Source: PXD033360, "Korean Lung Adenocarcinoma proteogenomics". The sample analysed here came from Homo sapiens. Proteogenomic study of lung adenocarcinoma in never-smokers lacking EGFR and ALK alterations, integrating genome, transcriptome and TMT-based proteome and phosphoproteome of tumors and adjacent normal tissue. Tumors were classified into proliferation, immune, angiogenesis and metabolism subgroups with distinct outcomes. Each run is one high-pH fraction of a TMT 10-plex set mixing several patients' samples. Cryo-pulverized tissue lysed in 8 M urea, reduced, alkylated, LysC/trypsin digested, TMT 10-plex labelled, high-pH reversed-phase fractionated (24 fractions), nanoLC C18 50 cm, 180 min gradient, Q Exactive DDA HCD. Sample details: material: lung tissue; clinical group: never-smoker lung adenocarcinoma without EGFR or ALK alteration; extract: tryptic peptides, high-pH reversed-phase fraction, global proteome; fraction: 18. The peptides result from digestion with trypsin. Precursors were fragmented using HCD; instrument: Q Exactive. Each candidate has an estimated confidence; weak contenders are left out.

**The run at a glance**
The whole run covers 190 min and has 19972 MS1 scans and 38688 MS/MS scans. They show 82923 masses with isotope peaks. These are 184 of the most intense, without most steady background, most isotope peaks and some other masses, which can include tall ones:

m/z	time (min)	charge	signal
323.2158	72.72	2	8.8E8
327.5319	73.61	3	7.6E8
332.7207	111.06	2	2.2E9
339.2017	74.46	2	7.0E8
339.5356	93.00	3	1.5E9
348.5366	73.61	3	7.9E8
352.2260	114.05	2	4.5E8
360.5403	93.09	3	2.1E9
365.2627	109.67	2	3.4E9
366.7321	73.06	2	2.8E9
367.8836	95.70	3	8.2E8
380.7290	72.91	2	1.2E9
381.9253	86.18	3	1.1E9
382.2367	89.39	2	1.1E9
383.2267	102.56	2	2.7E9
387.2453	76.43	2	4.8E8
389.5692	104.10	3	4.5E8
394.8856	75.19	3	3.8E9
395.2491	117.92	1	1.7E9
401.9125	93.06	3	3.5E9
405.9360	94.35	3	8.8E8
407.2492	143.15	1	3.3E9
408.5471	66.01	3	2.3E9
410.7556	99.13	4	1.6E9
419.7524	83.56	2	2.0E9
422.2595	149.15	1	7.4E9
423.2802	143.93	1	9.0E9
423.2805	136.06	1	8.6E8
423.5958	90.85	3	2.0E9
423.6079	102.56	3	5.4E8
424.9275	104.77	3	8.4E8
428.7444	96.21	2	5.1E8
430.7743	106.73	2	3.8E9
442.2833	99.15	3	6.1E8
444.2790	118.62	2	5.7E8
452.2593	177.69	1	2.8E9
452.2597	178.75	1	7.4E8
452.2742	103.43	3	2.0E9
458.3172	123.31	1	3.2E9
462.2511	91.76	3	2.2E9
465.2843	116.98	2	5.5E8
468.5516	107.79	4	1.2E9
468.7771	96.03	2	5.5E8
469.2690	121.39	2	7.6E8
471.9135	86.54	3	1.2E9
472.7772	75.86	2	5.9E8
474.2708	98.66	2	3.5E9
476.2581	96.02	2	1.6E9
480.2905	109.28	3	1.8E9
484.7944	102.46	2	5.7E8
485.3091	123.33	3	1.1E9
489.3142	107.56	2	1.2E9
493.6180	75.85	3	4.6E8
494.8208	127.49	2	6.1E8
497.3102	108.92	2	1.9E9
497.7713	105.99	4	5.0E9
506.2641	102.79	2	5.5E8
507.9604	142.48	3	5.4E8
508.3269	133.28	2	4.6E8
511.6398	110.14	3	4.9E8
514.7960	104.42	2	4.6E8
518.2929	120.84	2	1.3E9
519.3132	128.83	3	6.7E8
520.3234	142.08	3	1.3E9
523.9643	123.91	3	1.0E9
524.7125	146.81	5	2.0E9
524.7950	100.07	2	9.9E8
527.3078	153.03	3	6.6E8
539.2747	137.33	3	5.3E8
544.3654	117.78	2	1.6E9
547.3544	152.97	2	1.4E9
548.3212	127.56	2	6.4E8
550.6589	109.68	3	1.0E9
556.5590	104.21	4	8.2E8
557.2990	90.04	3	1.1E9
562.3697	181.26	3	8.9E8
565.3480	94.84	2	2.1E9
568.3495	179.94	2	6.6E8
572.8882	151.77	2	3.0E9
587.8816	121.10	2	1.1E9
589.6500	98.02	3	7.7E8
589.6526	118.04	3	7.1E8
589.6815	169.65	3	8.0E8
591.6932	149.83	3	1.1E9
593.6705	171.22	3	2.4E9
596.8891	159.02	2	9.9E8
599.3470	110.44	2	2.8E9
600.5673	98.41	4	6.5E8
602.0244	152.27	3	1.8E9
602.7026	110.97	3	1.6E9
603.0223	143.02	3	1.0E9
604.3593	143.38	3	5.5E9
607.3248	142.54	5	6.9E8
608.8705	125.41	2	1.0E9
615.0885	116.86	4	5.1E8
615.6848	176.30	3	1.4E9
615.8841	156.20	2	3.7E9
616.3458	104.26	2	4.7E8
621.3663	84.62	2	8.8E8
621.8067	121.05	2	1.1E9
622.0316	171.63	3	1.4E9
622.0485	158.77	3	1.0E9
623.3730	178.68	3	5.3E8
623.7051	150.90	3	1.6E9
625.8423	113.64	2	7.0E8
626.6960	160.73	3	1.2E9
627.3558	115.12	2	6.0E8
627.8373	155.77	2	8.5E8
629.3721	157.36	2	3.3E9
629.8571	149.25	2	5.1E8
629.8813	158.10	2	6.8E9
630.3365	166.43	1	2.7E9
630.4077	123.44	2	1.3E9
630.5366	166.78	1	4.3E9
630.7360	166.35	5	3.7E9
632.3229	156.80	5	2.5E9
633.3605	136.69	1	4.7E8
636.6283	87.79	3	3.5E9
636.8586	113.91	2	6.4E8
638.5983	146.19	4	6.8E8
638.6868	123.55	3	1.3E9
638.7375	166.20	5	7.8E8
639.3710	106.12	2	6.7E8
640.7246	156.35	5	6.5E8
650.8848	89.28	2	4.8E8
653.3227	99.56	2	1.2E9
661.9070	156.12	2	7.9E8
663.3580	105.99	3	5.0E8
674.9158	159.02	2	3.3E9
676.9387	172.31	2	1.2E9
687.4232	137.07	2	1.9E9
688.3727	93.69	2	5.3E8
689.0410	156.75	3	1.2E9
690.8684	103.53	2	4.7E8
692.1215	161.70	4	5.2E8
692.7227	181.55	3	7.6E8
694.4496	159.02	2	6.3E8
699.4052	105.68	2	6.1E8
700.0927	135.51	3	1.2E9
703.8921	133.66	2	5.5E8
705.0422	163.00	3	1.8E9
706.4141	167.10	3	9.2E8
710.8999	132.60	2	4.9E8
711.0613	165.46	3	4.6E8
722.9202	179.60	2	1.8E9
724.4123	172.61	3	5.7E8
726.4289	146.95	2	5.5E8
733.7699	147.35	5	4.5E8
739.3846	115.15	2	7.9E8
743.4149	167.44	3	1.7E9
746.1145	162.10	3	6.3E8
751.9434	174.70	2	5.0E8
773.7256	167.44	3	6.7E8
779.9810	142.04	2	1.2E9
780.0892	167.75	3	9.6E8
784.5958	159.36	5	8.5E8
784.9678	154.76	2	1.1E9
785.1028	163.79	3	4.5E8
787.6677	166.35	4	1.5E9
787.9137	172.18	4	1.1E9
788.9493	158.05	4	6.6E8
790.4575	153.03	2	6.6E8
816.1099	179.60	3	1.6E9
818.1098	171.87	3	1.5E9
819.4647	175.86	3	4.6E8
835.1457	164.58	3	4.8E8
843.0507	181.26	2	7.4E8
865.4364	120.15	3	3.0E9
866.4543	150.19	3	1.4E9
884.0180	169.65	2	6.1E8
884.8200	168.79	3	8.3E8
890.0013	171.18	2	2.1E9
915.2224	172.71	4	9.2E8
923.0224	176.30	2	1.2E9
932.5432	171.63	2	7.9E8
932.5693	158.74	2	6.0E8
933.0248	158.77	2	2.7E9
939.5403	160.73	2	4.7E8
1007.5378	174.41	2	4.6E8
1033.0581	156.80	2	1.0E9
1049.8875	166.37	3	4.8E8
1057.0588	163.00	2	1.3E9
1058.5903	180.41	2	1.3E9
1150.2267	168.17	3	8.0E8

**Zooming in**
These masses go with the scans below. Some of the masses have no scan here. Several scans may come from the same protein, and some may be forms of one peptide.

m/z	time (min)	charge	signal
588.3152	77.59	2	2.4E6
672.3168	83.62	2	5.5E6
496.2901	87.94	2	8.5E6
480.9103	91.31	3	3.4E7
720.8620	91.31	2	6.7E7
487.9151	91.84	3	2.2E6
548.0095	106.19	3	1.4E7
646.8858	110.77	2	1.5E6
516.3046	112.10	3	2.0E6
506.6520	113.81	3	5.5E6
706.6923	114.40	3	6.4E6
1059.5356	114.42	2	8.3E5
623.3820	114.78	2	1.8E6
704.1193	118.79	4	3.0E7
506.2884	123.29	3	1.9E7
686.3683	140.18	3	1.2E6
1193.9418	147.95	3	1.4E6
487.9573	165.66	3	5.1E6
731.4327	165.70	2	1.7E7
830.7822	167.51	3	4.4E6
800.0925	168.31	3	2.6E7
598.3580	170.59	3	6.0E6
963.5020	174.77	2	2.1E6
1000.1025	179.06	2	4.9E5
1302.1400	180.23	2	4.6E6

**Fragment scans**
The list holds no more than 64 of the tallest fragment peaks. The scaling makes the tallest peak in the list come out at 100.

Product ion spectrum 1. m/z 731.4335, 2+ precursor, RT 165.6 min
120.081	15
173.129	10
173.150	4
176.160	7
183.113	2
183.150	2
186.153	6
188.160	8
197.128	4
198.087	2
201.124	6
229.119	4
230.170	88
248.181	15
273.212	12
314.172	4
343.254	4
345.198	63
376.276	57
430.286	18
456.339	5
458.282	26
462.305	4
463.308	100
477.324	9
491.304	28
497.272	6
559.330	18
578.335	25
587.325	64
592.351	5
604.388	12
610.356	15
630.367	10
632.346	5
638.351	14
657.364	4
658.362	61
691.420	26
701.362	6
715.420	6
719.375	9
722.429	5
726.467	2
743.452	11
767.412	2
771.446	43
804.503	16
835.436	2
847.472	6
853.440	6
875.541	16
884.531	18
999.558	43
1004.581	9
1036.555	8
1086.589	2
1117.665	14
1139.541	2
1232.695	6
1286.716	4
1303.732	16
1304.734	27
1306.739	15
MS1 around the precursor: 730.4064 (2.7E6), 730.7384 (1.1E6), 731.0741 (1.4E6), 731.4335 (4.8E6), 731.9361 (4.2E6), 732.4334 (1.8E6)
Annotated peaks:
* 376.276 = y(1) +K(+229.16)
* 491.304 = y(2) +D
* 592.351 = y(3) +T
* 691.420 = y(4) +V
* 804.503 = y(5) +L
* 875.541 = y(6) +A
* 1004.581 = y(7) +E
* 1117.665 = y(8) +L
* 345.198 = b(1) +(+229.16)-D
* 458.282 = b(2) +L
* 587.325 = b(3) +E
* 658.362 = b(4) +A
* 771.446 = b(5) +L
* 1086.589 = b(8) +VTD
* 430.286 = a(2)
* 630.367 = a(4)
* 743.452 = a(5)
* 722.429 = parent-H2O++
* 173.129 = int. VT-CO
* 183.113 = int. VT-H2O
* 201.124 = int. VT
* 314.172 = int. LEA
* 230.170 = tag ion
Likeliest peptide: (+229.16)-DLEALVTDK(+229.16) [very high, 99%]

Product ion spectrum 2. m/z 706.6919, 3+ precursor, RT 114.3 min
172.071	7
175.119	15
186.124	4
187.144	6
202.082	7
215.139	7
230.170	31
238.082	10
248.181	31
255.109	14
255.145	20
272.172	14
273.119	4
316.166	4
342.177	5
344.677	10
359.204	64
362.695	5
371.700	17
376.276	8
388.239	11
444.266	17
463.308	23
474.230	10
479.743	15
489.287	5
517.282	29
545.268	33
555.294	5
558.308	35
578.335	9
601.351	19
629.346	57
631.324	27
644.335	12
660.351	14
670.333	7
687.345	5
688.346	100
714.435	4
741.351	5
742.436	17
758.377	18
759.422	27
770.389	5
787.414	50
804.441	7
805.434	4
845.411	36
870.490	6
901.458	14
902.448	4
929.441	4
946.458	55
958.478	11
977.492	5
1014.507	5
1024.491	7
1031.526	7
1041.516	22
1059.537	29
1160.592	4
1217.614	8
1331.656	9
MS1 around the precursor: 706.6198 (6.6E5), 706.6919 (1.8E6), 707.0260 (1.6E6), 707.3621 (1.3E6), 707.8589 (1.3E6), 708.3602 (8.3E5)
Annotated peaks:
* 175.119 = y(1) +R
* 272.172 = y(2) +P
* 359.204 = y(3) +S
* 474.230 = y(4) +D
* 545.268 = y(5) +A
* 644.335 = y(6) +V
* 758.377 = y(7) +N
* 845.411 = y(8) +S
* 946.458 = y(9) +T
* 1160.592 = y(11) +TL
* 1217.614 = y(12) +G
* 1331.656 = y(13) +N
* 388.239 = b(2) +(+229.16)-GT
* 517.282 = b(3) +E
* 631.324 = b(4) +N
* 688.346 = b(5) +G
* 787.414 = b(6) +V
* 901.458 = b(7) +N
* 958.478 = b(8) +G
* 255.145 = y(2)-NH3
* 342.177 = y(3)-NH3
* 741.351 = y(7)-NH3
* 929.441 = y(9)-NH3
* 670.333 = b(5)-H2O
* 770.389 = b(6)-NH3
* 1041.516 = b(9)-H2O
* 489.287 = a(3)
* 660.351 = a(5)
* 759.422 = a(6)
* 1059.537 = parent++
* 172.071 = int. NG
* 187.144 = int. TL-CO
* 202.082 = int. SN
* 215.139 = int. TL
* 255.109 = int. NGT-H2O
* 273.119 = int. NGT
* 230.170 = tag ion
Likeliest peptide: (+229.16)-GTENGVNGTLTSNVADSPR [very high, 99%]

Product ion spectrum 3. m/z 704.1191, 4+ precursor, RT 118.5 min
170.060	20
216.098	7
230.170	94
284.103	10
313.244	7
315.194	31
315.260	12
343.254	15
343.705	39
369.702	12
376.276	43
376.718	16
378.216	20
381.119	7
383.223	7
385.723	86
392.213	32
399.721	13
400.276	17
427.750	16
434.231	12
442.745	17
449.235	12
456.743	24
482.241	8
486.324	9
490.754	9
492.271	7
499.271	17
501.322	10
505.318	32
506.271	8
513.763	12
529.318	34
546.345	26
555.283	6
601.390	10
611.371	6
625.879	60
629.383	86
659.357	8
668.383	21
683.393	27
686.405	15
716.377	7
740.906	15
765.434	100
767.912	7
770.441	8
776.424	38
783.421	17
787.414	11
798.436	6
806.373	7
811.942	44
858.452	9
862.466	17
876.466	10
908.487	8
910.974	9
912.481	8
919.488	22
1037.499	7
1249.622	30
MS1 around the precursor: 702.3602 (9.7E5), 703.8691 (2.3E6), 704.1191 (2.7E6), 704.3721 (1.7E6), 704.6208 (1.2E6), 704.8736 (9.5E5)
Annotated peaks:
* 376.276 = y(1) +K(+229.16)
* 505.318 = y(2) +E
* 668.383 = y(3) +Y
* 765.434 = y(4) +P
* 383.223 = y(4)++
* 625.879 = y(6)++ +K(+229.16)Q
* 683.393 = y(7)++ +D
* 740.906 = y(8)++ +D
* 776.424 = y(9)++ +A
* 811.942 = y(10)++ +A
* 862.466 = y(11)++ +T
* 919.488 = y(12)++ +N
* 343.254 = b(1) +(+229.16)-L
* 400.276 = b(2) +G
* 529.318 = b(3) +E
* 876.466 = y(5)-NH3
* 767.912 = y(9)-NH3++
* 910.974 = y(12)-NH3++
* 798.436 = b(5)-CH4SO
* 912.481 = b(6)-CH4SO
* 315.260 = a(1)
* 501.322 = a(3)
* 659.357 = int. ADDK(+229.16)
* 716.377 = int. DDK(+229.16)Q
* 230.170 = tag ion
Likeliest peptide: (+229.16)-LGEM(+15.99)WNNTAADDK(+229.16)QPYEK(+229.16) [high, 90%]
Apparently also in the isolation window: (+229.16)-GPDFC(+57.02)PQK(+229.16), 2+, precursor 703.88. Ions: b(3) 499.271, y(3) 601.390, b(5) 806.373, y(5) 908.487

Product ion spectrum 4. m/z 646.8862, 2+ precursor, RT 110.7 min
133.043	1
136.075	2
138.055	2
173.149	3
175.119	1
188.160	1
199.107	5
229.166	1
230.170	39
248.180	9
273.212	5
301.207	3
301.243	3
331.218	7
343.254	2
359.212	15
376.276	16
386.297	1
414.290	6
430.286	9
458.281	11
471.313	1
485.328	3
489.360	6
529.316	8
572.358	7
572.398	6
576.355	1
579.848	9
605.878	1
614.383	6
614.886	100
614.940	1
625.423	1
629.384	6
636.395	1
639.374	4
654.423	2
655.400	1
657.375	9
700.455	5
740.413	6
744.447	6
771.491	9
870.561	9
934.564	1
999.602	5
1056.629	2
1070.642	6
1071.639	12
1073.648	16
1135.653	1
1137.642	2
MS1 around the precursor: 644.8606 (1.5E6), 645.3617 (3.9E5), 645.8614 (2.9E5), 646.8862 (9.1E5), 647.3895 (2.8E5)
Annotated peaks:
* 376.276 = y(1) +K(+229.16)
* 489.360 = y(2) +L
* 636.395 = y(3) +M(+15.99)
* 934.564 = y(6) +VAQ
* 359.212 = b(1) +(+229.16)-E
* 458.281 = b(2) +V
* 529.316 = b(3) +A
* 657.375 = b(4) +Q
* 572.398 = y(3)-CH4SO
* 700.455 = y(4)-CH4SO
* 771.491 = y(5)-CH4SO
* 870.561 = y(6)-CH4SO
* 740.413 = b(5)-CH4SO
* 331.218 = a(1)
* 430.286 = a(2)
* 629.384 = a(4)
* 614.886 = parent-CH4SO++
* 230.170 = tag ion
Likeliest peptide: (+229.16)-EVAQM(+15.99)LK(+229.16) [very high, 99%]

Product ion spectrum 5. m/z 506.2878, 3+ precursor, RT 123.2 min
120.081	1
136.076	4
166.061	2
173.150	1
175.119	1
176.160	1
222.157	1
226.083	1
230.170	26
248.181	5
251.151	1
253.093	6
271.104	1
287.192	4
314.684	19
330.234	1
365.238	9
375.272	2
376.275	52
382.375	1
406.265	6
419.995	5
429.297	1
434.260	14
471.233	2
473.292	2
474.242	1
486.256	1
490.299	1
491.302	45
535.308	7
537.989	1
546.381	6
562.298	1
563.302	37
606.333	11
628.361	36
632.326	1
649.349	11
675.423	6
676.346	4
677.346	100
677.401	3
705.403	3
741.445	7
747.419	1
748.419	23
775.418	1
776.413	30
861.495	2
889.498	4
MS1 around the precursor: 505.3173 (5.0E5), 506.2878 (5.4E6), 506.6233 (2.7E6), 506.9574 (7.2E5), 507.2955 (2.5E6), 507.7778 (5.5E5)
Annotated peaks:
* 376.275 = y(1) +K(+229.16)
* 491.302 = y(2) +D
* 628.361 = y(3) +H
* 314.684 = y(3)++
* 741.445 = y(4) +I
* 287.192 = b(1) +(+229.16)-G
* 434.260 = b(2) +F
* 563.302 = b(3) +E
* 677.346 = b(4) +N
* 776.413 = b(5) +V
* 889.498 = b(6) +I
* 473.292 = y(2)-H2O
* 406.265 = a(2)
* 535.308 = a(3)
* 649.349 = a(4)
* 748.419 = a(5)
* 251.151 = int. IH
* 253.093 = int. HD
* 120.081 = imm. F
* 230.170 = tag ion
Likeliest peptide: (+229.16)-GFENVIHDK(+229.16) [very high, 99%]

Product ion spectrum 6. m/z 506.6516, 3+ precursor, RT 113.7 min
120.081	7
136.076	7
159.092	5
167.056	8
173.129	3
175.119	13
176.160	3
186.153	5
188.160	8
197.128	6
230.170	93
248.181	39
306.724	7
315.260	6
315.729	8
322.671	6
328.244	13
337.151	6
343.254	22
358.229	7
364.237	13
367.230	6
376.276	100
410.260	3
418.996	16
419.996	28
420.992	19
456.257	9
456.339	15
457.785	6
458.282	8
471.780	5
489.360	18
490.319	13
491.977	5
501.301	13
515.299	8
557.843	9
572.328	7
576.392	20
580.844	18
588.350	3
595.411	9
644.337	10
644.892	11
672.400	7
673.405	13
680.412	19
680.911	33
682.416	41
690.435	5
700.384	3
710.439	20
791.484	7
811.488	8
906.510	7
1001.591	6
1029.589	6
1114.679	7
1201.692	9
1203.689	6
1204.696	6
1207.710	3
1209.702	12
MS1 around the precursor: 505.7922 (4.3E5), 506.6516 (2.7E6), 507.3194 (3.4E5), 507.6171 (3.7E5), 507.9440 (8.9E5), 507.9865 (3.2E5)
Annotated peaks:
* 376.276 = y(1) +K(+229.16)
* 489.360 = y(2) +I
* 576.392 = y(3) +S
* 690.435 = y(4) +N
* 791.484 = y(5) +T
* 906.510 = y(6) +D
* 588.350 = y(8)++ +IR
* 343.254 = b(1) +(+229.16)-L
* 456.339 = b(2) +I
* 306.724 = b(3)++ +R
* 364.237 = b(4)++ +D
* 471.780 = b(6)++ +TN
* 1029.589 = b(7) +S
* 515.299 = b(7)++
* 673.405 = y(4)-NH3
* 595.411 = b(3)-NH3
* 710.439 = b(4)-NH3
* 811.488 = b(5)-NH3
* 315.260 = a(1)
* 1001.591 = a(7)
* 230.170 = tag ion
Likeliest peptide: (+229.16)-LIRDTNSIK(+229.16) [very high, 99%]

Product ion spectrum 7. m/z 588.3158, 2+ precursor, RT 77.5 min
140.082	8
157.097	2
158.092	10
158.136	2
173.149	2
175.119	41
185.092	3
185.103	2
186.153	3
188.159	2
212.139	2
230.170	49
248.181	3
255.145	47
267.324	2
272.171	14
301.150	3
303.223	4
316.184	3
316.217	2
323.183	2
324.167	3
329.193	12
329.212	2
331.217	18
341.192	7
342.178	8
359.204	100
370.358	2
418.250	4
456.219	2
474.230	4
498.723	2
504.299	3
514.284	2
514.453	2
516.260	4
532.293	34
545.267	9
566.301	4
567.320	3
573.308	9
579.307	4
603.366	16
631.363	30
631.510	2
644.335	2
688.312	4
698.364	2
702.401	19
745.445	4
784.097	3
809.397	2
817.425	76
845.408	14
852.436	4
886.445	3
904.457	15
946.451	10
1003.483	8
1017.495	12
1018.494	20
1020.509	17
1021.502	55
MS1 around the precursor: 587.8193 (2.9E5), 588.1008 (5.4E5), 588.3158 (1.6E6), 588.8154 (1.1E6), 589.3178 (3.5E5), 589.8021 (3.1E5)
Compared with scan 2, this peptide measures about 942.44 Da lighter. Shared peaks include that scan's y(1), y(2), y(3), y(4), y(5), y(6) and y(8).
Annotated peaks:
* 175.119 = y(1) +R
* 272.171 = y(2) +P
* 359.204 = y(3) +S
* 474.230 = y(4) +D
* 545.267 = y(5) +A
* 644.335 = y(6) +V
* 845.408 = y(8) +SN
* 331.217 = b(1) +(+229.16)-T
* 418.250 = b(2) +S
* 532.293 = b(3) +N
* 631.363 = b(4) +V
* 702.401 = b(5) +A
* 817.425 = b(6) +D
* 904.457 = b(7) +S
* 158.092 = y(1)-NH3
* 255.145 = y(2)-NH3
* 341.192 = y(3)-H2O
* 342.178 = y(3)-NH3
* 456.219 = y(4)-H2O
* 514.284 = b(3)-H2O
* 886.445 = b(7)-H2O
* 303.223 = a(1)
* 504.299 = a(3)
* 603.366 = a(4)
* 579.307 = parent-H2O++
* 157.097 = int. SP-CO
* 185.092 = int. SP
* 301.150 = int. SNV
* 230.170 = tag ion
Likeliest peptide: (+229.16)-TSNVADSPR [very high, 99%]

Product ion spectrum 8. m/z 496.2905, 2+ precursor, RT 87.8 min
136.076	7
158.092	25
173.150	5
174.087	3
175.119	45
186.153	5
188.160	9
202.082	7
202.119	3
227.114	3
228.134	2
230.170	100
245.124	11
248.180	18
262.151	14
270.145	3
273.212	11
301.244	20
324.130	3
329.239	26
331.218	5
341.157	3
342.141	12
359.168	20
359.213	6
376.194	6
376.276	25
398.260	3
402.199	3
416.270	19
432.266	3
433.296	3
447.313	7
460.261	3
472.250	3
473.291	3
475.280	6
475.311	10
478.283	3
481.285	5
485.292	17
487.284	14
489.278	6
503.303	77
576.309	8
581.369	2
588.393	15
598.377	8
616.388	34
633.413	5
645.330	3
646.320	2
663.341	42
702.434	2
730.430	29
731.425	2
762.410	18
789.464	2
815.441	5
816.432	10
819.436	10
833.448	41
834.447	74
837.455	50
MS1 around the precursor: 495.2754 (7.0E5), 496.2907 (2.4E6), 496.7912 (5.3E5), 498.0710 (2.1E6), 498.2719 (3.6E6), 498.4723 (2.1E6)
Annotated peaks:
* 175.119 = y(1) +R
* 262.151 = y(2) +S
* 376.194 = y(3) +N
* 489.278 = y(4) +I
* 576.309 = y(5) +S
* 663.341 = y(6) +S
* 329.239 = b(1) +(+229.16)-V
* 416.270 = b(2) +S
* 503.303 = b(3) +S
* 616.388 = b(4) +I
* 730.430 = b(5) +N
* 158.092 = y(1)-NH3
* 245.124 = y(2)-NH3
* 359.168 = y(3)-NH3
* 472.250 = y(4)-NH3
* 645.330 = y(6)-H2O
* 646.320 = y(6)-NH3
* 398.260 = b(2)-H2O
* 485.292 = b(3)-H2O
* 598.377 = b(4)-H2O
* 301.244 = a(1)
* 475.311 = a(3)
* 588.393 = a(4)
* 702.434 = a(5)
* 487.284 = parent-H2O++
* 174.087 = int. NS-CO
* 202.082 = int. NS
* 228.134 = int. IN
* 402.199 = int. SSIN
* 230.170 = tag ion
Likeliest peptide: (+229.16)-VSSINSR [very high, 99%]

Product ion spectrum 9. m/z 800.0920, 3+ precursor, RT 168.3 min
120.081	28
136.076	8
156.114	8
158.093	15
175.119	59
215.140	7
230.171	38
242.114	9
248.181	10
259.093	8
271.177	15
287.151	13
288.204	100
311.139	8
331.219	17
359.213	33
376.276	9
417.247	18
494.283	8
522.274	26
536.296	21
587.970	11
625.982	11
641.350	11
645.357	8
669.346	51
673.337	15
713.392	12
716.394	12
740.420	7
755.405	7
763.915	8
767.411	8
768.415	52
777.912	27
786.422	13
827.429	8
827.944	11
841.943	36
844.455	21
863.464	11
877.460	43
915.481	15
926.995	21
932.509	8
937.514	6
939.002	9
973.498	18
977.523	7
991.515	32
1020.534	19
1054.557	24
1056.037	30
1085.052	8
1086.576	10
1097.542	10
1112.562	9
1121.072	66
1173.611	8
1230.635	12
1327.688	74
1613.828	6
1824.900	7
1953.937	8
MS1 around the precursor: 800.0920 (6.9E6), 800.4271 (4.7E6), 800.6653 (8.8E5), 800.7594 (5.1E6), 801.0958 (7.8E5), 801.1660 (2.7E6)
Annotated peaks:
* 175.119 = y(1) +R
* 288.204 = y(2) +I
* 417.247 = y(3) +E
* 645.357 = y(5) +VE
* 716.394 = y(6) +A
* 844.455 = y(7) +Q
* 973.498 = y(8) +E
* 1086.576 = y(9) +I
* 1173.611 = y(10) +S
* 1230.635 = y(11) +G
* 1327.688 = y(12) +P
* 939.002 = y(16)++
* 1020.534 = y(17)++ +Y
* 359.213 = b(1) +(+229.16)-E
* 522.274 = b(2) +Y
* 669.346 = b(3) +F
* 768.415 = b(4) +V
* 915.481 = b(5) +F
* 536.296 = b(6)++ +R
* 713.392 = b(10)++
* 777.912 = b(11)++ +E
* 841.943 = b(12)++ +Q
* 877.460 = b(13)++ +A
* 926.995 = b(14)++ +V
* 991.515 = b(15)++ +E
* 1056.037 = b(16)++ +E
* 158.093 = y(1)-NH3
* 271.177 = y(2)-NH3
* 827.429 = y(7)-NH3
* 1613.828 = y(14)-NH3
* 1054.557 = b(6)-NH3
* 331.219 = a(1)
* 494.283 = a(2)
* 641.350 = a(3)
* 740.420 = a(4)
* 242.114 = int. PGS
* 259.093 = int. EE
* 311.139 = int. YF
* 120.081 = imm. F
* 136.076 = imm. Y
* 230.171 = tag ion
Likeliest peptide: (+229.16)-EYFVFRPGSIEQAVEEIR [very high, 99%]

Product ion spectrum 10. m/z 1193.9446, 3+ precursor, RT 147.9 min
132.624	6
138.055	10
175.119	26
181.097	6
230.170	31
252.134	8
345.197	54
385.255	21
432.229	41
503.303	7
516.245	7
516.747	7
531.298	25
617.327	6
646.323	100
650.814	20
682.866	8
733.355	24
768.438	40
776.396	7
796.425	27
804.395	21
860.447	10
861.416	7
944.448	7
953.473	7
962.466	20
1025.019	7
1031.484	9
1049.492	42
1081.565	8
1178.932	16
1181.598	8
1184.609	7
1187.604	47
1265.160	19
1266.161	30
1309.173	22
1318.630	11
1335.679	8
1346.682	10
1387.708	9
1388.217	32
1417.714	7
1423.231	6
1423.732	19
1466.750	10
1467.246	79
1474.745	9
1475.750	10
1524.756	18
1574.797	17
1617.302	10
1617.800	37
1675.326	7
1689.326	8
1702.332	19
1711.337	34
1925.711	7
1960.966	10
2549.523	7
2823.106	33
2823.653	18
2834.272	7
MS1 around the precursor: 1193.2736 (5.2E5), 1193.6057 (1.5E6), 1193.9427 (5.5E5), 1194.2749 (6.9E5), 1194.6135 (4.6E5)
Annotated peaks:
* 175.119 = y(1) +R
* 385.255 = y(3) +PL
* 768.438 = y(8)
* 860.447 = y(20)++
* 953.473 = y(22)++ +GE
* 1265.160 = y(29)++
* 1387.708 = y(32)++ +GTS
* 1423.231 = y(33)++ +A
* 1466.750 = y(34)++ +S
* 1617.302 = y(37)++ +SVD
* 345.197 = b(1) +(+229.16)-D
* 432.229 = b(2) +S
* 531.298 = b(3) +V
* 646.323 = b(4) +D
* 733.355 = b(5) +S
* 804.395 = b(6) +A
* 861.416 = b(7) +G
* 962.466 = b(8) +T
* 1049.492 = b(9) +S
* 1318.630 = b(12) +PTA
* 1417.714 = b(13) +V
* 1702.332 = b(37)++
* 1346.682 = y(16)-NH3
* 1474.745 = y(18)-NH3
* 944.448 = b(8)-H2O
* 1031.484 = b(9)-H2O
* 503.303 = a(3)
* 776.396 = a(6)
* 1187.604 = parent-NH3+++
* 230.170 = tag ion
* 1388.217 = y(32)++ M+1
* 1423.732 = y(33)++ M+1
* 1467.246 = y(34)++ M+1
* 1475.750 = y(18)-NH3 M+1
* 1617.800 = y(37)++ M+1
Likeliest peptide: (+229.16)-DSVDSAGTSPTAVLAAGEEVGAGGGPGGGRPGAGTPLR at M+2 [high, 90%]

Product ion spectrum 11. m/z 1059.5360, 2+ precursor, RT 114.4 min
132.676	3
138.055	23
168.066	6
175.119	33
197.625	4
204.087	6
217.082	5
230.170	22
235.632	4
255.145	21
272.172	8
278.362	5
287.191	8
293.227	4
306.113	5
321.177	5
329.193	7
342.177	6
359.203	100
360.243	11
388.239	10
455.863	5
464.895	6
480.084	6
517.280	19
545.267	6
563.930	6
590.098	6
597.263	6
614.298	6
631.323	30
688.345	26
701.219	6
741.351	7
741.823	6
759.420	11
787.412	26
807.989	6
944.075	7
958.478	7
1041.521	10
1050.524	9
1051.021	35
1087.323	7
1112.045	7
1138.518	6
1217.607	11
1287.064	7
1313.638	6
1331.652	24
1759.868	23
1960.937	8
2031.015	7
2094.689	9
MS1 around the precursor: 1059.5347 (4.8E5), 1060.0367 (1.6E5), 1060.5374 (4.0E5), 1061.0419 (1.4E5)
Same neutral mass as scan 2, at another charge and at about the same time. Shared peaks include scan 2's b(6), b(8), y(1), y(2), y(3), y(5), y(12) and y(13).
Annotated peaks:
* 175.119 = y(1) +R
* 272.172 = y(2) +P
* 359.203 = y(3) +S
* 545.267 = y(5) +AD
* 1217.607 = y(12)
* 1331.652 = y(13) +N
* 287.191 = b(1) +(+229.16)-G
* 388.239 = b(2) +T
* 517.280 = b(3) +E
* 631.323 = b(4) +N
* 688.345 = b(5) +G
* 787.412 = b(6) +V
* 958.478 = b(8) +NG
* 1759.868 = b(16)
* 255.145 = y(2)-NH3
* 342.177 = y(3)-NH3
* 741.351 = y(7)-NH3
* 1313.638 = y(13)-H2O
* 614.298 = b(4)-NH3
* 1041.521 = b(9)-H2O
* 360.243 = a(2)
* 759.420 = a(6)
* 1050.524 = parent-H2O++
* 1051.021 = parent-NH3++
* 230.170 = tag ion
Likeliest peptide: (+229.16)-GTENGVNGTLTSNVADSPR [very high, 99%]

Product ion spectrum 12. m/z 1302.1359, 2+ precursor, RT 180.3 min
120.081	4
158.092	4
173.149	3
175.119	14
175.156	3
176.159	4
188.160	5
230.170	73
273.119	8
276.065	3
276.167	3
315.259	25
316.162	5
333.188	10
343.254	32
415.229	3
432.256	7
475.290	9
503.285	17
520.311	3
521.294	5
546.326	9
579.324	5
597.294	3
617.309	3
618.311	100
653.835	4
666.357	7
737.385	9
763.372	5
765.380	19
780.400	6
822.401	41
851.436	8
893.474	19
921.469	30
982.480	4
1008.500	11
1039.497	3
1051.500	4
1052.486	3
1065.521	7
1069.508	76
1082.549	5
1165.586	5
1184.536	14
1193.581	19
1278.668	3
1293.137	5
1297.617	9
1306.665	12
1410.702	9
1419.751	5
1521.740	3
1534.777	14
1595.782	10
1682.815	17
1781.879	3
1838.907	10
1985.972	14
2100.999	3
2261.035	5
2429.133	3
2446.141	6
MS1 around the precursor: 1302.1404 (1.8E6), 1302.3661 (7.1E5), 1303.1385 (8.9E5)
Annotated peaks:
* 175.119 = y(1) +R
* 276.167 = y(2) +T
* 333.188 = y(3) +G
* 432.256 = y(4) +V
* 579.324 = y(5) +F
* 666.357 = y(6) +S
* 780.400 = y(7) +N
* 851.436 = y(8) +A
* 982.480 = y(9) +M
* 1069.508 = y(10) +S
* 1184.536 = y(11) +D
* 1297.617 = y(12) +I
* 1410.702 = y(13) +L
* 1595.782 = y(15) +GQ
* 1682.815 = y(16) +S
* 1781.879 = y(17) +V
* 1838.907 = y(18) +G
* 1985.972 = y(19) +F
* 2100.999 = y(20) +D
* 2261.035 = y(21) +C(+57.02)
* 343.254 = b(1) +(+229.16)-L
* 503.285 = b(2) +C(+57.02)
* 618.311 = b(3) +D
* 765.380 = b(4) +F
* 822.401 = b(5) +G
* 921.469 = b(6) +V
* 1008.500 = b(7) +S
* 1065.521 = b(8) +G
* 1193.581 = b(9) +Q
* 1306.665 = b(10) +L
* 1419.751 = b(11) +I
* 1534.777 = b(12) +D
* 158.092 = y(1)-NH3
* 316.162 = y(3)-NH3
* 415.229 = y(4)-NH3
* 763.372 = y(7)-NH3
* 1051.500 = y(10)-H2O
* 1052.486 = y(10)-NH3
* 1521.740 = y(14)-NH3
* 315.259 = a(1)
* 475.290 = a(2)
* 737.385 = a(4)
* 893.474 = a(6)
* 1165.586 = a(9)
* 1278.668 = a(10)
* 1293.137 = parent-H2O++
* 273.119 = int. SGQ
* 276.065 = int. C(+57.02)D
* 120.081 = imm. F
* 230.170 = tag ion
Likeliest peptide: (+229.16)-LC(+57.02)DFGVSGQLIDSMANSFVGTR [high, 90%]

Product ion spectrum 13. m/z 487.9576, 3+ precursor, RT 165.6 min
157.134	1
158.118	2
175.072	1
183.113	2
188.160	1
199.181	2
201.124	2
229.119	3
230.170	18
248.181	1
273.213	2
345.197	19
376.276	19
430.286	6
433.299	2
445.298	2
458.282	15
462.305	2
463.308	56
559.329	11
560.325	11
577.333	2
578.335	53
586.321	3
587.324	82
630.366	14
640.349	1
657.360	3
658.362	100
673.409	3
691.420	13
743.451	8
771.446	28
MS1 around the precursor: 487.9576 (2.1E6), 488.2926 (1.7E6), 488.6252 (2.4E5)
The same neutral mass as scan 1, in a different charge state and at about the same time. The peaks in common include that scan's b(1), b(2), b(3), b(4), b(5), y(1) and y(4).
Annotated peaks:
* 376.276 = y(1) +K(+229.16)
* 691.420 = y(4) +VTD
* 345.197 = b(1) +(+229.16)-D
* 458.282 = b(2) +L
* 587.324 = b(3) +E
* 658.362 = b(4) +A
* 771.446 = b(5) +L
* 673.409 = y(4)-H2O
* 640.349 = b(4)-H2O
* 430.286 = a(2)
* 630.366 = a(4)
* 743.451 = a(5)
* 183.113 = int. VT-H2O
* 201.124 = int. VT
* 230.170 = tag ion
Likeliest peptide: (+229.16)-DLEALVTDK(+229.16) [very high, 99%]

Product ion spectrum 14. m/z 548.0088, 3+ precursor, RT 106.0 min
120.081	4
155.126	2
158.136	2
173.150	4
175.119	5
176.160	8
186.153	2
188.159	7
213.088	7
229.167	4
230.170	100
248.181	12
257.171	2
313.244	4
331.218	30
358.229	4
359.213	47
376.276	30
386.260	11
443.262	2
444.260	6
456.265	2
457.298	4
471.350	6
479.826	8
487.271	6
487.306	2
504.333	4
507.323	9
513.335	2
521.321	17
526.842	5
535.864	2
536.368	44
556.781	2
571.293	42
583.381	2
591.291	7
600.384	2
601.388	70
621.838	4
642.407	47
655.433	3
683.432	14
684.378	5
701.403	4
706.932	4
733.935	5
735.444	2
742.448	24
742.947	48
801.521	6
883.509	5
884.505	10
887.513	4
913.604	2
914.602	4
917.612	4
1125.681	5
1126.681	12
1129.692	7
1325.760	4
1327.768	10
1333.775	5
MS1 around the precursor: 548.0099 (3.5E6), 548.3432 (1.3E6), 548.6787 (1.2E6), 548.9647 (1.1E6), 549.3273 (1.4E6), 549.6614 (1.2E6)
Annotated peaks:
* 376.276 = y(1) +K(+229.16)
* 504.333 = y(2) +Q
* 601.388 = y(3) +P
* 479.826 = y(4)++ +K(+229.16)
* 536.368 = y(5)++ +I
* 642.407 = y(7)++ +PD
* 359.213 = b(1) +(+229.16)-E
* 456.265 = b(2) +P
* 571.293 = b(3) +D
* 684.378 = b(4) +I
* 521.321 = b(5)++ +K(+229.16)
* 487.306 = y(2)-NH3
* 583.381 = y(3)-H2O
* 331.218 = a(1)
* 213.088 = int. PD
* 471.350 = int. IK(+229.16)
* 683.432 = int. PDIK(+229.16)
* 230.170 = tag ion
Likeliest peptide: (+229.16)-EPDIK(+229.16)PQK(+229.16) [very high, 99%]

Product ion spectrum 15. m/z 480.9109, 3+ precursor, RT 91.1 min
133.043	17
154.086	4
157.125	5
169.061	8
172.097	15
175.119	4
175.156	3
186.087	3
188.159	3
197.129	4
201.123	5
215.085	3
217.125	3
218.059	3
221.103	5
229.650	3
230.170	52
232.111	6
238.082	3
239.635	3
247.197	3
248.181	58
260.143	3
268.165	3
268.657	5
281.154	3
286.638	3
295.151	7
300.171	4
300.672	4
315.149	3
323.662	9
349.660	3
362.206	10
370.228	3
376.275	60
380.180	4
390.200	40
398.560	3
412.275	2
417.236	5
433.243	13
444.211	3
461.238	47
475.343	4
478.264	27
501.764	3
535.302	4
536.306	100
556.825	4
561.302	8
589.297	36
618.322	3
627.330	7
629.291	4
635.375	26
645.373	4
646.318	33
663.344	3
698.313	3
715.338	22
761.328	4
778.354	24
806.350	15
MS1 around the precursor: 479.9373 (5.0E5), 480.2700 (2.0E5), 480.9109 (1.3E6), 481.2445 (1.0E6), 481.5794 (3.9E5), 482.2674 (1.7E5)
Annotated peaks:
* 376.275 = y(1) +K(+229.16)
* 536.306 = y(2) +C(+57.02)
* 268.657 = y(2)++
* 635.375 = y(3) +V
* 390.200 = b(1) +(+229.16)-C(+57.02)
* 461.238 = b(2) +A
* 589.297 = b(3) +Q
* 646.318 = b(4) +G
* 806.350 = b(5) +C(+57.02)
* 260.143 = y(2)-NH3++
* 629.291 = b(4)-NH3
* 362.206 = a(1)
* 433.243 = a(2)
* 561.302 = a(3)
* 618.322 = a(4)
* 778.354 = a(5)
* 186.087 = int. QG
* 218.059 = int. GC(+57.02)
* 133.043 = imm. C(cam)
* 230.170 = tag ion
Likeliest peptide: (+229.16)-C(+57.02)AQGC(+57.02)VC(+57.02)K(+229.16) [very high, 99%]

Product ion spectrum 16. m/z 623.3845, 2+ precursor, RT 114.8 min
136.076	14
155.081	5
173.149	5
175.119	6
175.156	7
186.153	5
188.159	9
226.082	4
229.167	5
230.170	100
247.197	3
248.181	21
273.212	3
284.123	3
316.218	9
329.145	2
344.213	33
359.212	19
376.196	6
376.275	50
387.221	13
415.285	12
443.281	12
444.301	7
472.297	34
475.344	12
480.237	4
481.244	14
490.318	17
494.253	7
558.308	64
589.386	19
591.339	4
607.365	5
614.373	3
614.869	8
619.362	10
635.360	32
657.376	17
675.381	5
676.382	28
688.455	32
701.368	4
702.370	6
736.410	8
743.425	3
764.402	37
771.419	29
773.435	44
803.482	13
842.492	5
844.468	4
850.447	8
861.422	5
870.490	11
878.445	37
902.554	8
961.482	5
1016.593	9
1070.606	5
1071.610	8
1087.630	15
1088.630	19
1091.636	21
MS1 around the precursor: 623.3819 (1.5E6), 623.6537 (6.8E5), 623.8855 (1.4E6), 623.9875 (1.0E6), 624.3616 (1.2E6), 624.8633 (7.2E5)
Annotated peaks:
* 376.275 = y(1) +K(+229.16)
* 475.344 = y(2) +V
* 589.386 = y(3) +N
* 688.455 = y(4) +V
* 803.482 = y(5) +D
* 902.554 = y(6) +V
* 344.213 = b(1) +(+229.16)-N
* 443.281 = b(2) +V
* 558.308 = b(3) +D
* 657.376 = b(4) +V
* 771.419 = b(5) +N
* 870.490 = b(6) +V
* 316.218 = a(1)
* 415.285 = a(2)
* 743.425 = a(5)
* 842.492 = a(6)
* 614.373 = parent-H2O++
* 614.869 = parent-NH3++
* 329.145 = int. DVN
* 230.170 = tag ion
Likeliest peptide: (+229.16)-NVDVNVK(+229.16) [very high, 99%]

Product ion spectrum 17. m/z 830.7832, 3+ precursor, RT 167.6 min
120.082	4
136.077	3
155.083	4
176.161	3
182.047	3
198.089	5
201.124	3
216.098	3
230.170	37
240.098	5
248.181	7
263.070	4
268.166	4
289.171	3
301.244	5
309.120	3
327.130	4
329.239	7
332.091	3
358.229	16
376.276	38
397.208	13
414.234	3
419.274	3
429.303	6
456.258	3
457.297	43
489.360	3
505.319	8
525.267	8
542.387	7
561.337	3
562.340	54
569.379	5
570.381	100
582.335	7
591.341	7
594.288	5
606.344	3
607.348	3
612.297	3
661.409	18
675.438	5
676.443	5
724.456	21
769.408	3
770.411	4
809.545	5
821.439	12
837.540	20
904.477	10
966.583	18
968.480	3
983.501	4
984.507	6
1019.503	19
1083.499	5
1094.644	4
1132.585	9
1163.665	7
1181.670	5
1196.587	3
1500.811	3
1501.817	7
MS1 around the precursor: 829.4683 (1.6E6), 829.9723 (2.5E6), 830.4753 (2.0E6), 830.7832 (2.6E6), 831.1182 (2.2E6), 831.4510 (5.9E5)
Annotated peaks:
* 376.276 = y(1) +K(+229.16)
* 505.319 = y(2) +E
* 562.340 = y(3) +G
* 661.409 = y(4) +V
* 821.439 = y(5) +C(+57.02)
* 968.480 = y(6) +M(+15.99)
* 1083.499 = y(7) +D
* 1196.587 = y(8) +L
* 358.229 = b(1) +(+229.16)-Q
* 457.297 = b(2) +V
* 570.381 = b(3) +I
* 724.456 = b(5) +PG
* 837.540 = b(6) +L
* 966.583 = b(7) +E
* 1094.644 = b(8) +Q
* 1181.670 = b(9) +S
* 904.477 = y(6)-CH4SO
* 1019.503 = y(7)-CH4SO
* 1132.585 = y(8)-CH4SO
* 1163.665 = b(9)-H2O
* 429.303 = a(2)
* 542.387 = a(3)
* 809.545 = a(6)
* 155.083 = int. PG
* 198.089 = int. QS-H2O
* 201.124 = int. SL
* 216.098 = int. QS
* 263.070 = int. DM(+15.99)
* 268.166 = int. IPG
* 397.208 = int. PGLE
* 525.267 = int. PGLEQ
* 612.297 = int. PGLEQS
* 230.170 = tag ion
Likeliest peptide: (+229.16)-QVIPGLEQSLLDM(+15.99)C(+57.02)VGEK(+229.16) [very high, 99%]
Apparently also in the isolation window: (+229.16)-VYNYVDWIK(+229.16), 2+, precursor 829.47. Ions: y(2) 489.360, b(3) 606.344, y(3) 675.438, b(4) 769.408, b(6) 983.501

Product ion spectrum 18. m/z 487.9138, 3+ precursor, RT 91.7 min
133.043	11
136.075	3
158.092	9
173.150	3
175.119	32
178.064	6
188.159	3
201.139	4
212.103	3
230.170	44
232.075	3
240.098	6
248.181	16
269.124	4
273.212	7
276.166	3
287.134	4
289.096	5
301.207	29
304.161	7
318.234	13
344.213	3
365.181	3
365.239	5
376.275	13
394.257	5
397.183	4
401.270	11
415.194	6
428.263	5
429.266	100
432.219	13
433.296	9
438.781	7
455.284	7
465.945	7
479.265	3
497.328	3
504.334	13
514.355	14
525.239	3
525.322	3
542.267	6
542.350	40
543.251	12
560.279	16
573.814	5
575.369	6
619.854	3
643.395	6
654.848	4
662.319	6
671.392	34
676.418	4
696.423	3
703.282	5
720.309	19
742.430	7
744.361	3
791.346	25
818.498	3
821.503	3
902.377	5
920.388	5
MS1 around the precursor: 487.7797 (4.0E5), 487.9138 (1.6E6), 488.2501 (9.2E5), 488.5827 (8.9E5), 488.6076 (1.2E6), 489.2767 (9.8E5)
Annotated peaks:
* 175.119 = y(1) +R
* 304.161 = y(2) +E
* 432.219 = y(3) +Q
* 560.279 = y(4) +Q
* 720.309 = y(5) +C(+57.02)
* 791.346 = y(6) +A
* 920.388 = y(7) +E
* 301.207 = b(1) +(+229.16)-A
* 429.266 = b(2) +Q
* 542.350 = b(3) +L
* 671.392 = b(4) +E
* 742.430 = b(5) +A
* 158.092 = y(1)-NH3
* 287.134 = y(2)-NH3
* 415.194 = y(3)-NH3
* 542.267 = y(4)-H2O
* 543.251 = y(4)-NH3
* 703.282 = y(5)-NH3
* 902.377 = y(7)-H2O
* 525.322 = b(3)-NH3
* 273.212 = a(1)
* 401.270 = a(2)
* 514.355 = a(3)
* 643.395 = a(4)
* 232.075 = int. AC(+57.02)
* 289.096 = int. C(+57.02)Q
* 133.043 = imm. C(cam)
* 230.170 = tag ion
Likeliest peptide: (+229.16)-AQLEAC(+57.02)QQER [very high, 99%]

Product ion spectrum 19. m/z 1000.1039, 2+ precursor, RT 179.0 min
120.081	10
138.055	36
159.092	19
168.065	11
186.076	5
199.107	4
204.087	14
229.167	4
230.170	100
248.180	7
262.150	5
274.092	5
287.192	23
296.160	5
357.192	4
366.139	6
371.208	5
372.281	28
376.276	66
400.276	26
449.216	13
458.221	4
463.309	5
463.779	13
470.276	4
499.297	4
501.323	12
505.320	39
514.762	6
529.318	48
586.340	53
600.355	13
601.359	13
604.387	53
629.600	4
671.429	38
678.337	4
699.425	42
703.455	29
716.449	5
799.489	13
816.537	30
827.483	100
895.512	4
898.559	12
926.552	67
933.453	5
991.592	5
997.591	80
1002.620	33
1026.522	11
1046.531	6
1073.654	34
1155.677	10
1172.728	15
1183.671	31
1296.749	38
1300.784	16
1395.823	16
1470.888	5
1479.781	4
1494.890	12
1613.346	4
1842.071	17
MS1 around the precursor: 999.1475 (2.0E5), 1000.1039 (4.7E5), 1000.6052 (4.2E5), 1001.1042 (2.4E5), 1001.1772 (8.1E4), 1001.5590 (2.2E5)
Annotated peaks:
* 376.276 = y(1) +K(+229.16)
* 505.320 = y(2) +E
* 604.387 = y(3) +V
* 703.455 = y(4) +V
* 816.537 = y(5) +L
* 1002.620 = y(6) +W
* 1073.654 = y(7) +A
* 1172.728 = y(8) +V
* 1300.784 = y(9) +Q
* 1470.888 = y(11) +GL
* 287.192 = b(1) +(+229.16)-G
* 400.276 = b(2) +L
* 529.318 = b(3) +E
* 586.340 = b(4) +G
* 699.425 = b(5) +L
* 827.483 = b(6) +Q
* 926.552 = b(7) +V
* 997.591 = b(8) +A
* 1183.671 = b(9) +W
* 1296.749 = b(10) +L
* 1395.823 = b(11) +V
* 1494.890 = b(12) +V
* 372.281 = a(2)
* 501.323 = a(3)
* 671.429 = a(5)
* 799.489 = a(6)
* 898.559 = a(7)
* 1155.677 = a(9)
* 991.592 = parent-NH3++
* 357.192 = int. VAW
* 371.208 = int. AWL
* 470.276 = int. VAWL
* 159.092 = imm. W
* 230.170 = tag ion
Likeliest peptide: (+229.16)-GLEGLQVAWLVVEK(+229.16) [very high, 99%]

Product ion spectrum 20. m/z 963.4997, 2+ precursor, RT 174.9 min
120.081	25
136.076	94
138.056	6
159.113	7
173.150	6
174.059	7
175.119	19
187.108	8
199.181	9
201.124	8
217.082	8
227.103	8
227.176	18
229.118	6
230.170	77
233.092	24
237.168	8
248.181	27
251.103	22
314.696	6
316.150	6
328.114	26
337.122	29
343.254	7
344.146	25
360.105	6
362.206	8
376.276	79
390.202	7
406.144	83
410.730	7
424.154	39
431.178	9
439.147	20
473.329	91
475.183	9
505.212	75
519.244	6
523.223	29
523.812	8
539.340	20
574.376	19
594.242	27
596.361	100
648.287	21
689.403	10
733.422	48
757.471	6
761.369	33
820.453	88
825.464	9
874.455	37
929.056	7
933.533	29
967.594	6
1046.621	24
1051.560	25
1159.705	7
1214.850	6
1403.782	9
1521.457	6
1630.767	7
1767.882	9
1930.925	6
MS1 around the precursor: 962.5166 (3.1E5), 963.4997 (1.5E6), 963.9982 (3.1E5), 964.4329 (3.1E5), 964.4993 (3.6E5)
Annotated peaks:
* 376.276 = y(1) +K(+229.16)
* 539.340 = y(2) +Y
* 596.361 = y(3) +G
* 733.422 = y(4) +H
* 820.453 = y(5) +S
* 933.533 = y(6) +I
* 1046.621 = y(7) +L
* 523.812 = y(7)++
* 1159.705 = y(8) +L
* 1403.782 = y(10) +ED
* 174.059 = b(1) +(+42.01)-M
* 337.122 = b(2) +Y
* 424.154 = b(3) +S
* 523.223 = b(4) +V
* 406.144 = b(3)-H2O
* 505.212 = b(4)-H2O
* 159.113 = int. SV-CO
* 187.108 = int. SV
* 199.181 = int. LL-CO
* 201.124 = int. IS
* 227.176 = int. LL
* 229.118 = int. VE
* 233.092 = int. YS-H2O
* 251.103 = int. YS
* 316.150 = int. SVE
* 344.146 = int. VED
* 431.178 = int. SVED
* 136.076 = imm. Y
* 230.170 = tag ion
Likeliest peptide: (+42.01)-MYSVEDLLISHGYK(+229.16) [very high, 99%]

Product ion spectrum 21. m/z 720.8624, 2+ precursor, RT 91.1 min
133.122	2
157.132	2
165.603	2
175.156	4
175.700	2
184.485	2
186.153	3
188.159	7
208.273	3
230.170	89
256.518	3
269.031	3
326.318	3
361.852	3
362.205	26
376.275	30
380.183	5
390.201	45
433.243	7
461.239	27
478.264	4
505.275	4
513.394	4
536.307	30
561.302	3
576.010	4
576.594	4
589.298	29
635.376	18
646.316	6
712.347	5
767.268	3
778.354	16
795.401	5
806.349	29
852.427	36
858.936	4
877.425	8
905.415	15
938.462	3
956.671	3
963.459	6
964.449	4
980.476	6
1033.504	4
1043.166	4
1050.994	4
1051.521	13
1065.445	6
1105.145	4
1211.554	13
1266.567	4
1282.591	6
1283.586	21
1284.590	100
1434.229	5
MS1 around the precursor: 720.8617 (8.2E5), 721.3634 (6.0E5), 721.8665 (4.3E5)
The same neutral mass as scan 15, at another charge and at about the same time. The peaks in common include scan 15's b(1), b(2), b(3), b(4), b(5), y(1), y(2) and y(3).
Annotated peaks:
* 376.275 = y(1) +K(+229.16)
* 536.307 = y(2) +C(+57.02)
* 635.376 = y(3) +V
* 795.401 = y(4) +C(+57.02)
* 852.427 = y(5) +G
* 980.476 = y(6) +Q
* 1051.521 = y(7) +A
* 390.201 = b(1) +(+229.16)-C(+57.02)
* 461.239 = b(2) +A
* 589.298 = b(3) +Q
* 646.316 = b(4) +G
* 806.349 = b(5) +C(+57.02)
* 905.415 = b(6) +V
* 1065.445 = b(7) +C(+57.02)
* 963.459 = y(6)-NH3
* 362.205 = a(1)
* 433.243 = a(2)
* 561.302 = a(3)
* 778.354 = a(5)
* 877.425 = a(6)
* 712.347 = parent-NH3++
* 230.170 = tag ion
Likeliest peptide: (+229.16)-C(+57.02)AQGC(+57.02)VC(+57.02)K(+229.16) [very high, 99%]

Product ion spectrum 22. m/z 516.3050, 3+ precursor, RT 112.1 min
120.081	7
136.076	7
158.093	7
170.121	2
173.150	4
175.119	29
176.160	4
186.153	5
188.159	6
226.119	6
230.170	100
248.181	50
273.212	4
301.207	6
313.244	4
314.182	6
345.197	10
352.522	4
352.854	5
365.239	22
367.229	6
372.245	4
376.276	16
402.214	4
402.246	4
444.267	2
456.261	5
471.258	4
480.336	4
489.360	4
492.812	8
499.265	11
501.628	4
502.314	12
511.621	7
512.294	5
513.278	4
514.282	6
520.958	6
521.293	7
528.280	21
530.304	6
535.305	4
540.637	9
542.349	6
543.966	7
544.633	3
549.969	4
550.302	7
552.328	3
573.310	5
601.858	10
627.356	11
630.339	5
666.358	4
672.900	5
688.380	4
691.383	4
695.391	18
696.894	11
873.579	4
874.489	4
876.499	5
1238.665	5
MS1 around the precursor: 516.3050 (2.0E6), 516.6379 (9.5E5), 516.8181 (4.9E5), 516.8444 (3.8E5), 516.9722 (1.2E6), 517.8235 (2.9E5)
Annotated peaks:
* 175.119 = y(1) +R
* 552.328 = y(7)++
* 601.858 = y(8)++ +V
* 345.197 = b(1) +(+229.16)-D
* 444.267 = b(2) +V
* 573.310 = b(3) +E
* 158.093 = y(1)-NH3
* 402.214 = y(3)-NH3
* 499.265 = y(4)-NH3
* 120.081 = imm. F
* 230.170 = tag ion
Likeliest peptide: (+229.16)-DVETK(+229.16)PPFR [high, 95%]

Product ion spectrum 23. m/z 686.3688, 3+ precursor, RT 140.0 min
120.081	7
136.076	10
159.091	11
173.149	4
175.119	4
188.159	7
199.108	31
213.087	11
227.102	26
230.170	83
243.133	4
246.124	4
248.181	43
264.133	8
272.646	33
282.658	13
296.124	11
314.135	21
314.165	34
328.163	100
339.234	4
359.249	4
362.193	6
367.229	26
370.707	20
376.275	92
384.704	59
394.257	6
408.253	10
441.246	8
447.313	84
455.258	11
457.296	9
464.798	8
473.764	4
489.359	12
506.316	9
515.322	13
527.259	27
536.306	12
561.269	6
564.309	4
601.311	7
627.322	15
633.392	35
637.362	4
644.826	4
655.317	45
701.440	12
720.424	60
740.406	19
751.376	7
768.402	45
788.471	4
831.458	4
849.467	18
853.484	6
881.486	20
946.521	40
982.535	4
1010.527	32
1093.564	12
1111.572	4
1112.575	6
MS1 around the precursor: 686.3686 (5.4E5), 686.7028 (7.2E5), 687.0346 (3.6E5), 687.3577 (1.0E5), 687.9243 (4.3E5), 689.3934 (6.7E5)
Annotated peaks:
* 376.275 = y(1) +K(+229.16)
* 447.313 = y(2) +A
* 633.392 = y(3) +W
* 720.424 = y(4) +S
* 849.467 = y(5) +E
* 946.521 = y(6) +P
* 473.764 = y(6)++
* 367.229 = b(1) +(+229.16)-H
* 527.259 = b(2) +C(+57.02)
* 264.133 = b(2)++
* 655.317 = b(3) +Q
* 328.163 = b(3)++
* 768.402 = b(4) +L
* 384.704 = b(4)++
* 881.486 = b(5) +L
* 441.246 = b(5)++
* 1010.527 = b(6) +E
* 1111.572 = b(7) +T
* 359.249 = y(1)-NH3
* 831.458 = y(5)-H2O
* 751.376 = b(4)-NH3
* 1093.564 = b(7)-H2O
* 339.234 = a(1)
* 627.322 = a(3)
* 740.406 = a(4)
* 982.535 = a(6)
* 199.108 = int. TP
* 227.102 = int. PE
* 243.133 = int. LE
* 296.124 = int. PES-H2O
* 314.135 = int. PES
* 159.091 = imm. W
* 230.170 = tag ion
Likeliest peptide: (+229.16)-HC(+57.02)QLLETPESWAK(+229.16) [very high, 99%]

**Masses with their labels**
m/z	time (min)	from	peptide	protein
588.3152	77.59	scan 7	(+229.16)-TSNVADSPR	TRAM1
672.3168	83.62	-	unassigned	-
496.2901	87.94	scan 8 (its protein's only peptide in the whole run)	(+229.16)-VSSINSR	EXOSC1 (rests on one peptide)
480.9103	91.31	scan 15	(+229.16)-C(+57.02)AQGC(+57.02)VC(+57.02)K(+229.16)	MT1E (or a close relative)
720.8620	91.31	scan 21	(+229.16)-C(+57.02)AQGC(+57.02)VC(+57.02)K(+229.16)	MT1E (or a close relative)
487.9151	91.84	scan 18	(+229.16)-AQLEAC(+57.02)QQER	OAS3
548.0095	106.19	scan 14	(+229.16)-EPDIK(+229.16)PQK(+229.16)	BROX
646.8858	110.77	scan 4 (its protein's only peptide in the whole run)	(+229.16)-EVAQM(+15.99)LK(+229.16)	TNS1 (rests on one peptide)
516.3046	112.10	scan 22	(+229.16)-DVETK(+229.16)PPFR	JCAD
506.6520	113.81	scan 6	(+229.16)-LIRDTNSIK(+229.16)	GEMIN5
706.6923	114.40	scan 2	(+229.16)-GTENGVNGTLTSNVADSPR	TRAM1
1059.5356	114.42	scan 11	(+229.16)-GTENGVNGTLTSNVADSPR	TRAM1
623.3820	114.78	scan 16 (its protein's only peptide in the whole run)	(+229.16)-NVDVNVK(+229.16)	ACBD6 (rests on one peptide)
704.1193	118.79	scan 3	(+229.16)-LGEM(+15.99)WNNTAADDK(+229.16)QPYEK(+229.16)	HMGB1
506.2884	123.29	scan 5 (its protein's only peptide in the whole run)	(+229.16)-GFENVIHDK(+229.16)	SP100 (rests on one peptide)
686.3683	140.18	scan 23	(+229.16)-HC(+57.02)QLLETPESWAK(+229.16)	NUP98
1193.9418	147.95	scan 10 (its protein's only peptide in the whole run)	(+229.16)-DSVDSAGTSPTAVLAAGEEVGAGGGPGGGRPGAGTPLR at M+2	TPRG1L (rests on one peptide)
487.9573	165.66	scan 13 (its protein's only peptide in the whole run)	(+229.16)-DLEALVTDK(+229.16)	PGM5 (rests on one peptide)
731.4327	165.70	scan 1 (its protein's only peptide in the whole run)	(+229.16)-DLEALVTDK(+229.16)	PGM5 (rests on one peptide)
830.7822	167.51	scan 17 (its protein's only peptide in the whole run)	(+229.16)-QVIPGLEQSLLDM(+15.99)C(+57.02)VGEK(+229.16)	FKBP11 (rests on one peptide)
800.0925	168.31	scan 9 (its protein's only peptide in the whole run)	(+229.16)-EYFVFRPGSIEQAVEEIR	TPRG1L (rests on one peptide)
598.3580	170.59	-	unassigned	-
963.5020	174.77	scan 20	(+42.01)-MYSVEDLLISHGYK(+229.16)	JCAD
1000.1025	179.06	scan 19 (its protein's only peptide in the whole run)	(+229.16)-GLEGLQVAWLVVEK(+229.16)	MAP3K20 (rests on one peptide)
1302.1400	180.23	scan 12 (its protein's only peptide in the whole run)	(+229.16)-LC(+57.02)DFGVSGQLIDSMANSFVGTR	MAP2K1 (or a close relative) (rests on one peptide)

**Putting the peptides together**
- Scans 2, 7 and 11: 2 peptides of Translocating chain-associated membrane protein 1 (TRAM1, Q15629). These scans cover residues 349-367 of its 374 residues.
- Scans 9 and 10: 2 peptides of Tumor protein p63-regulated gene 1-like protein (TPRG1L, Q5T0D9). These scans cover residues 6-43 and 62-79 of its 272 residues.
- Scans 20 and 22: 2 peptides of Junctional cadherin 5-associated protein (JCAD, Q9P266). These scans cover residues 1-14 and 1205-1213 of its 1359 residues.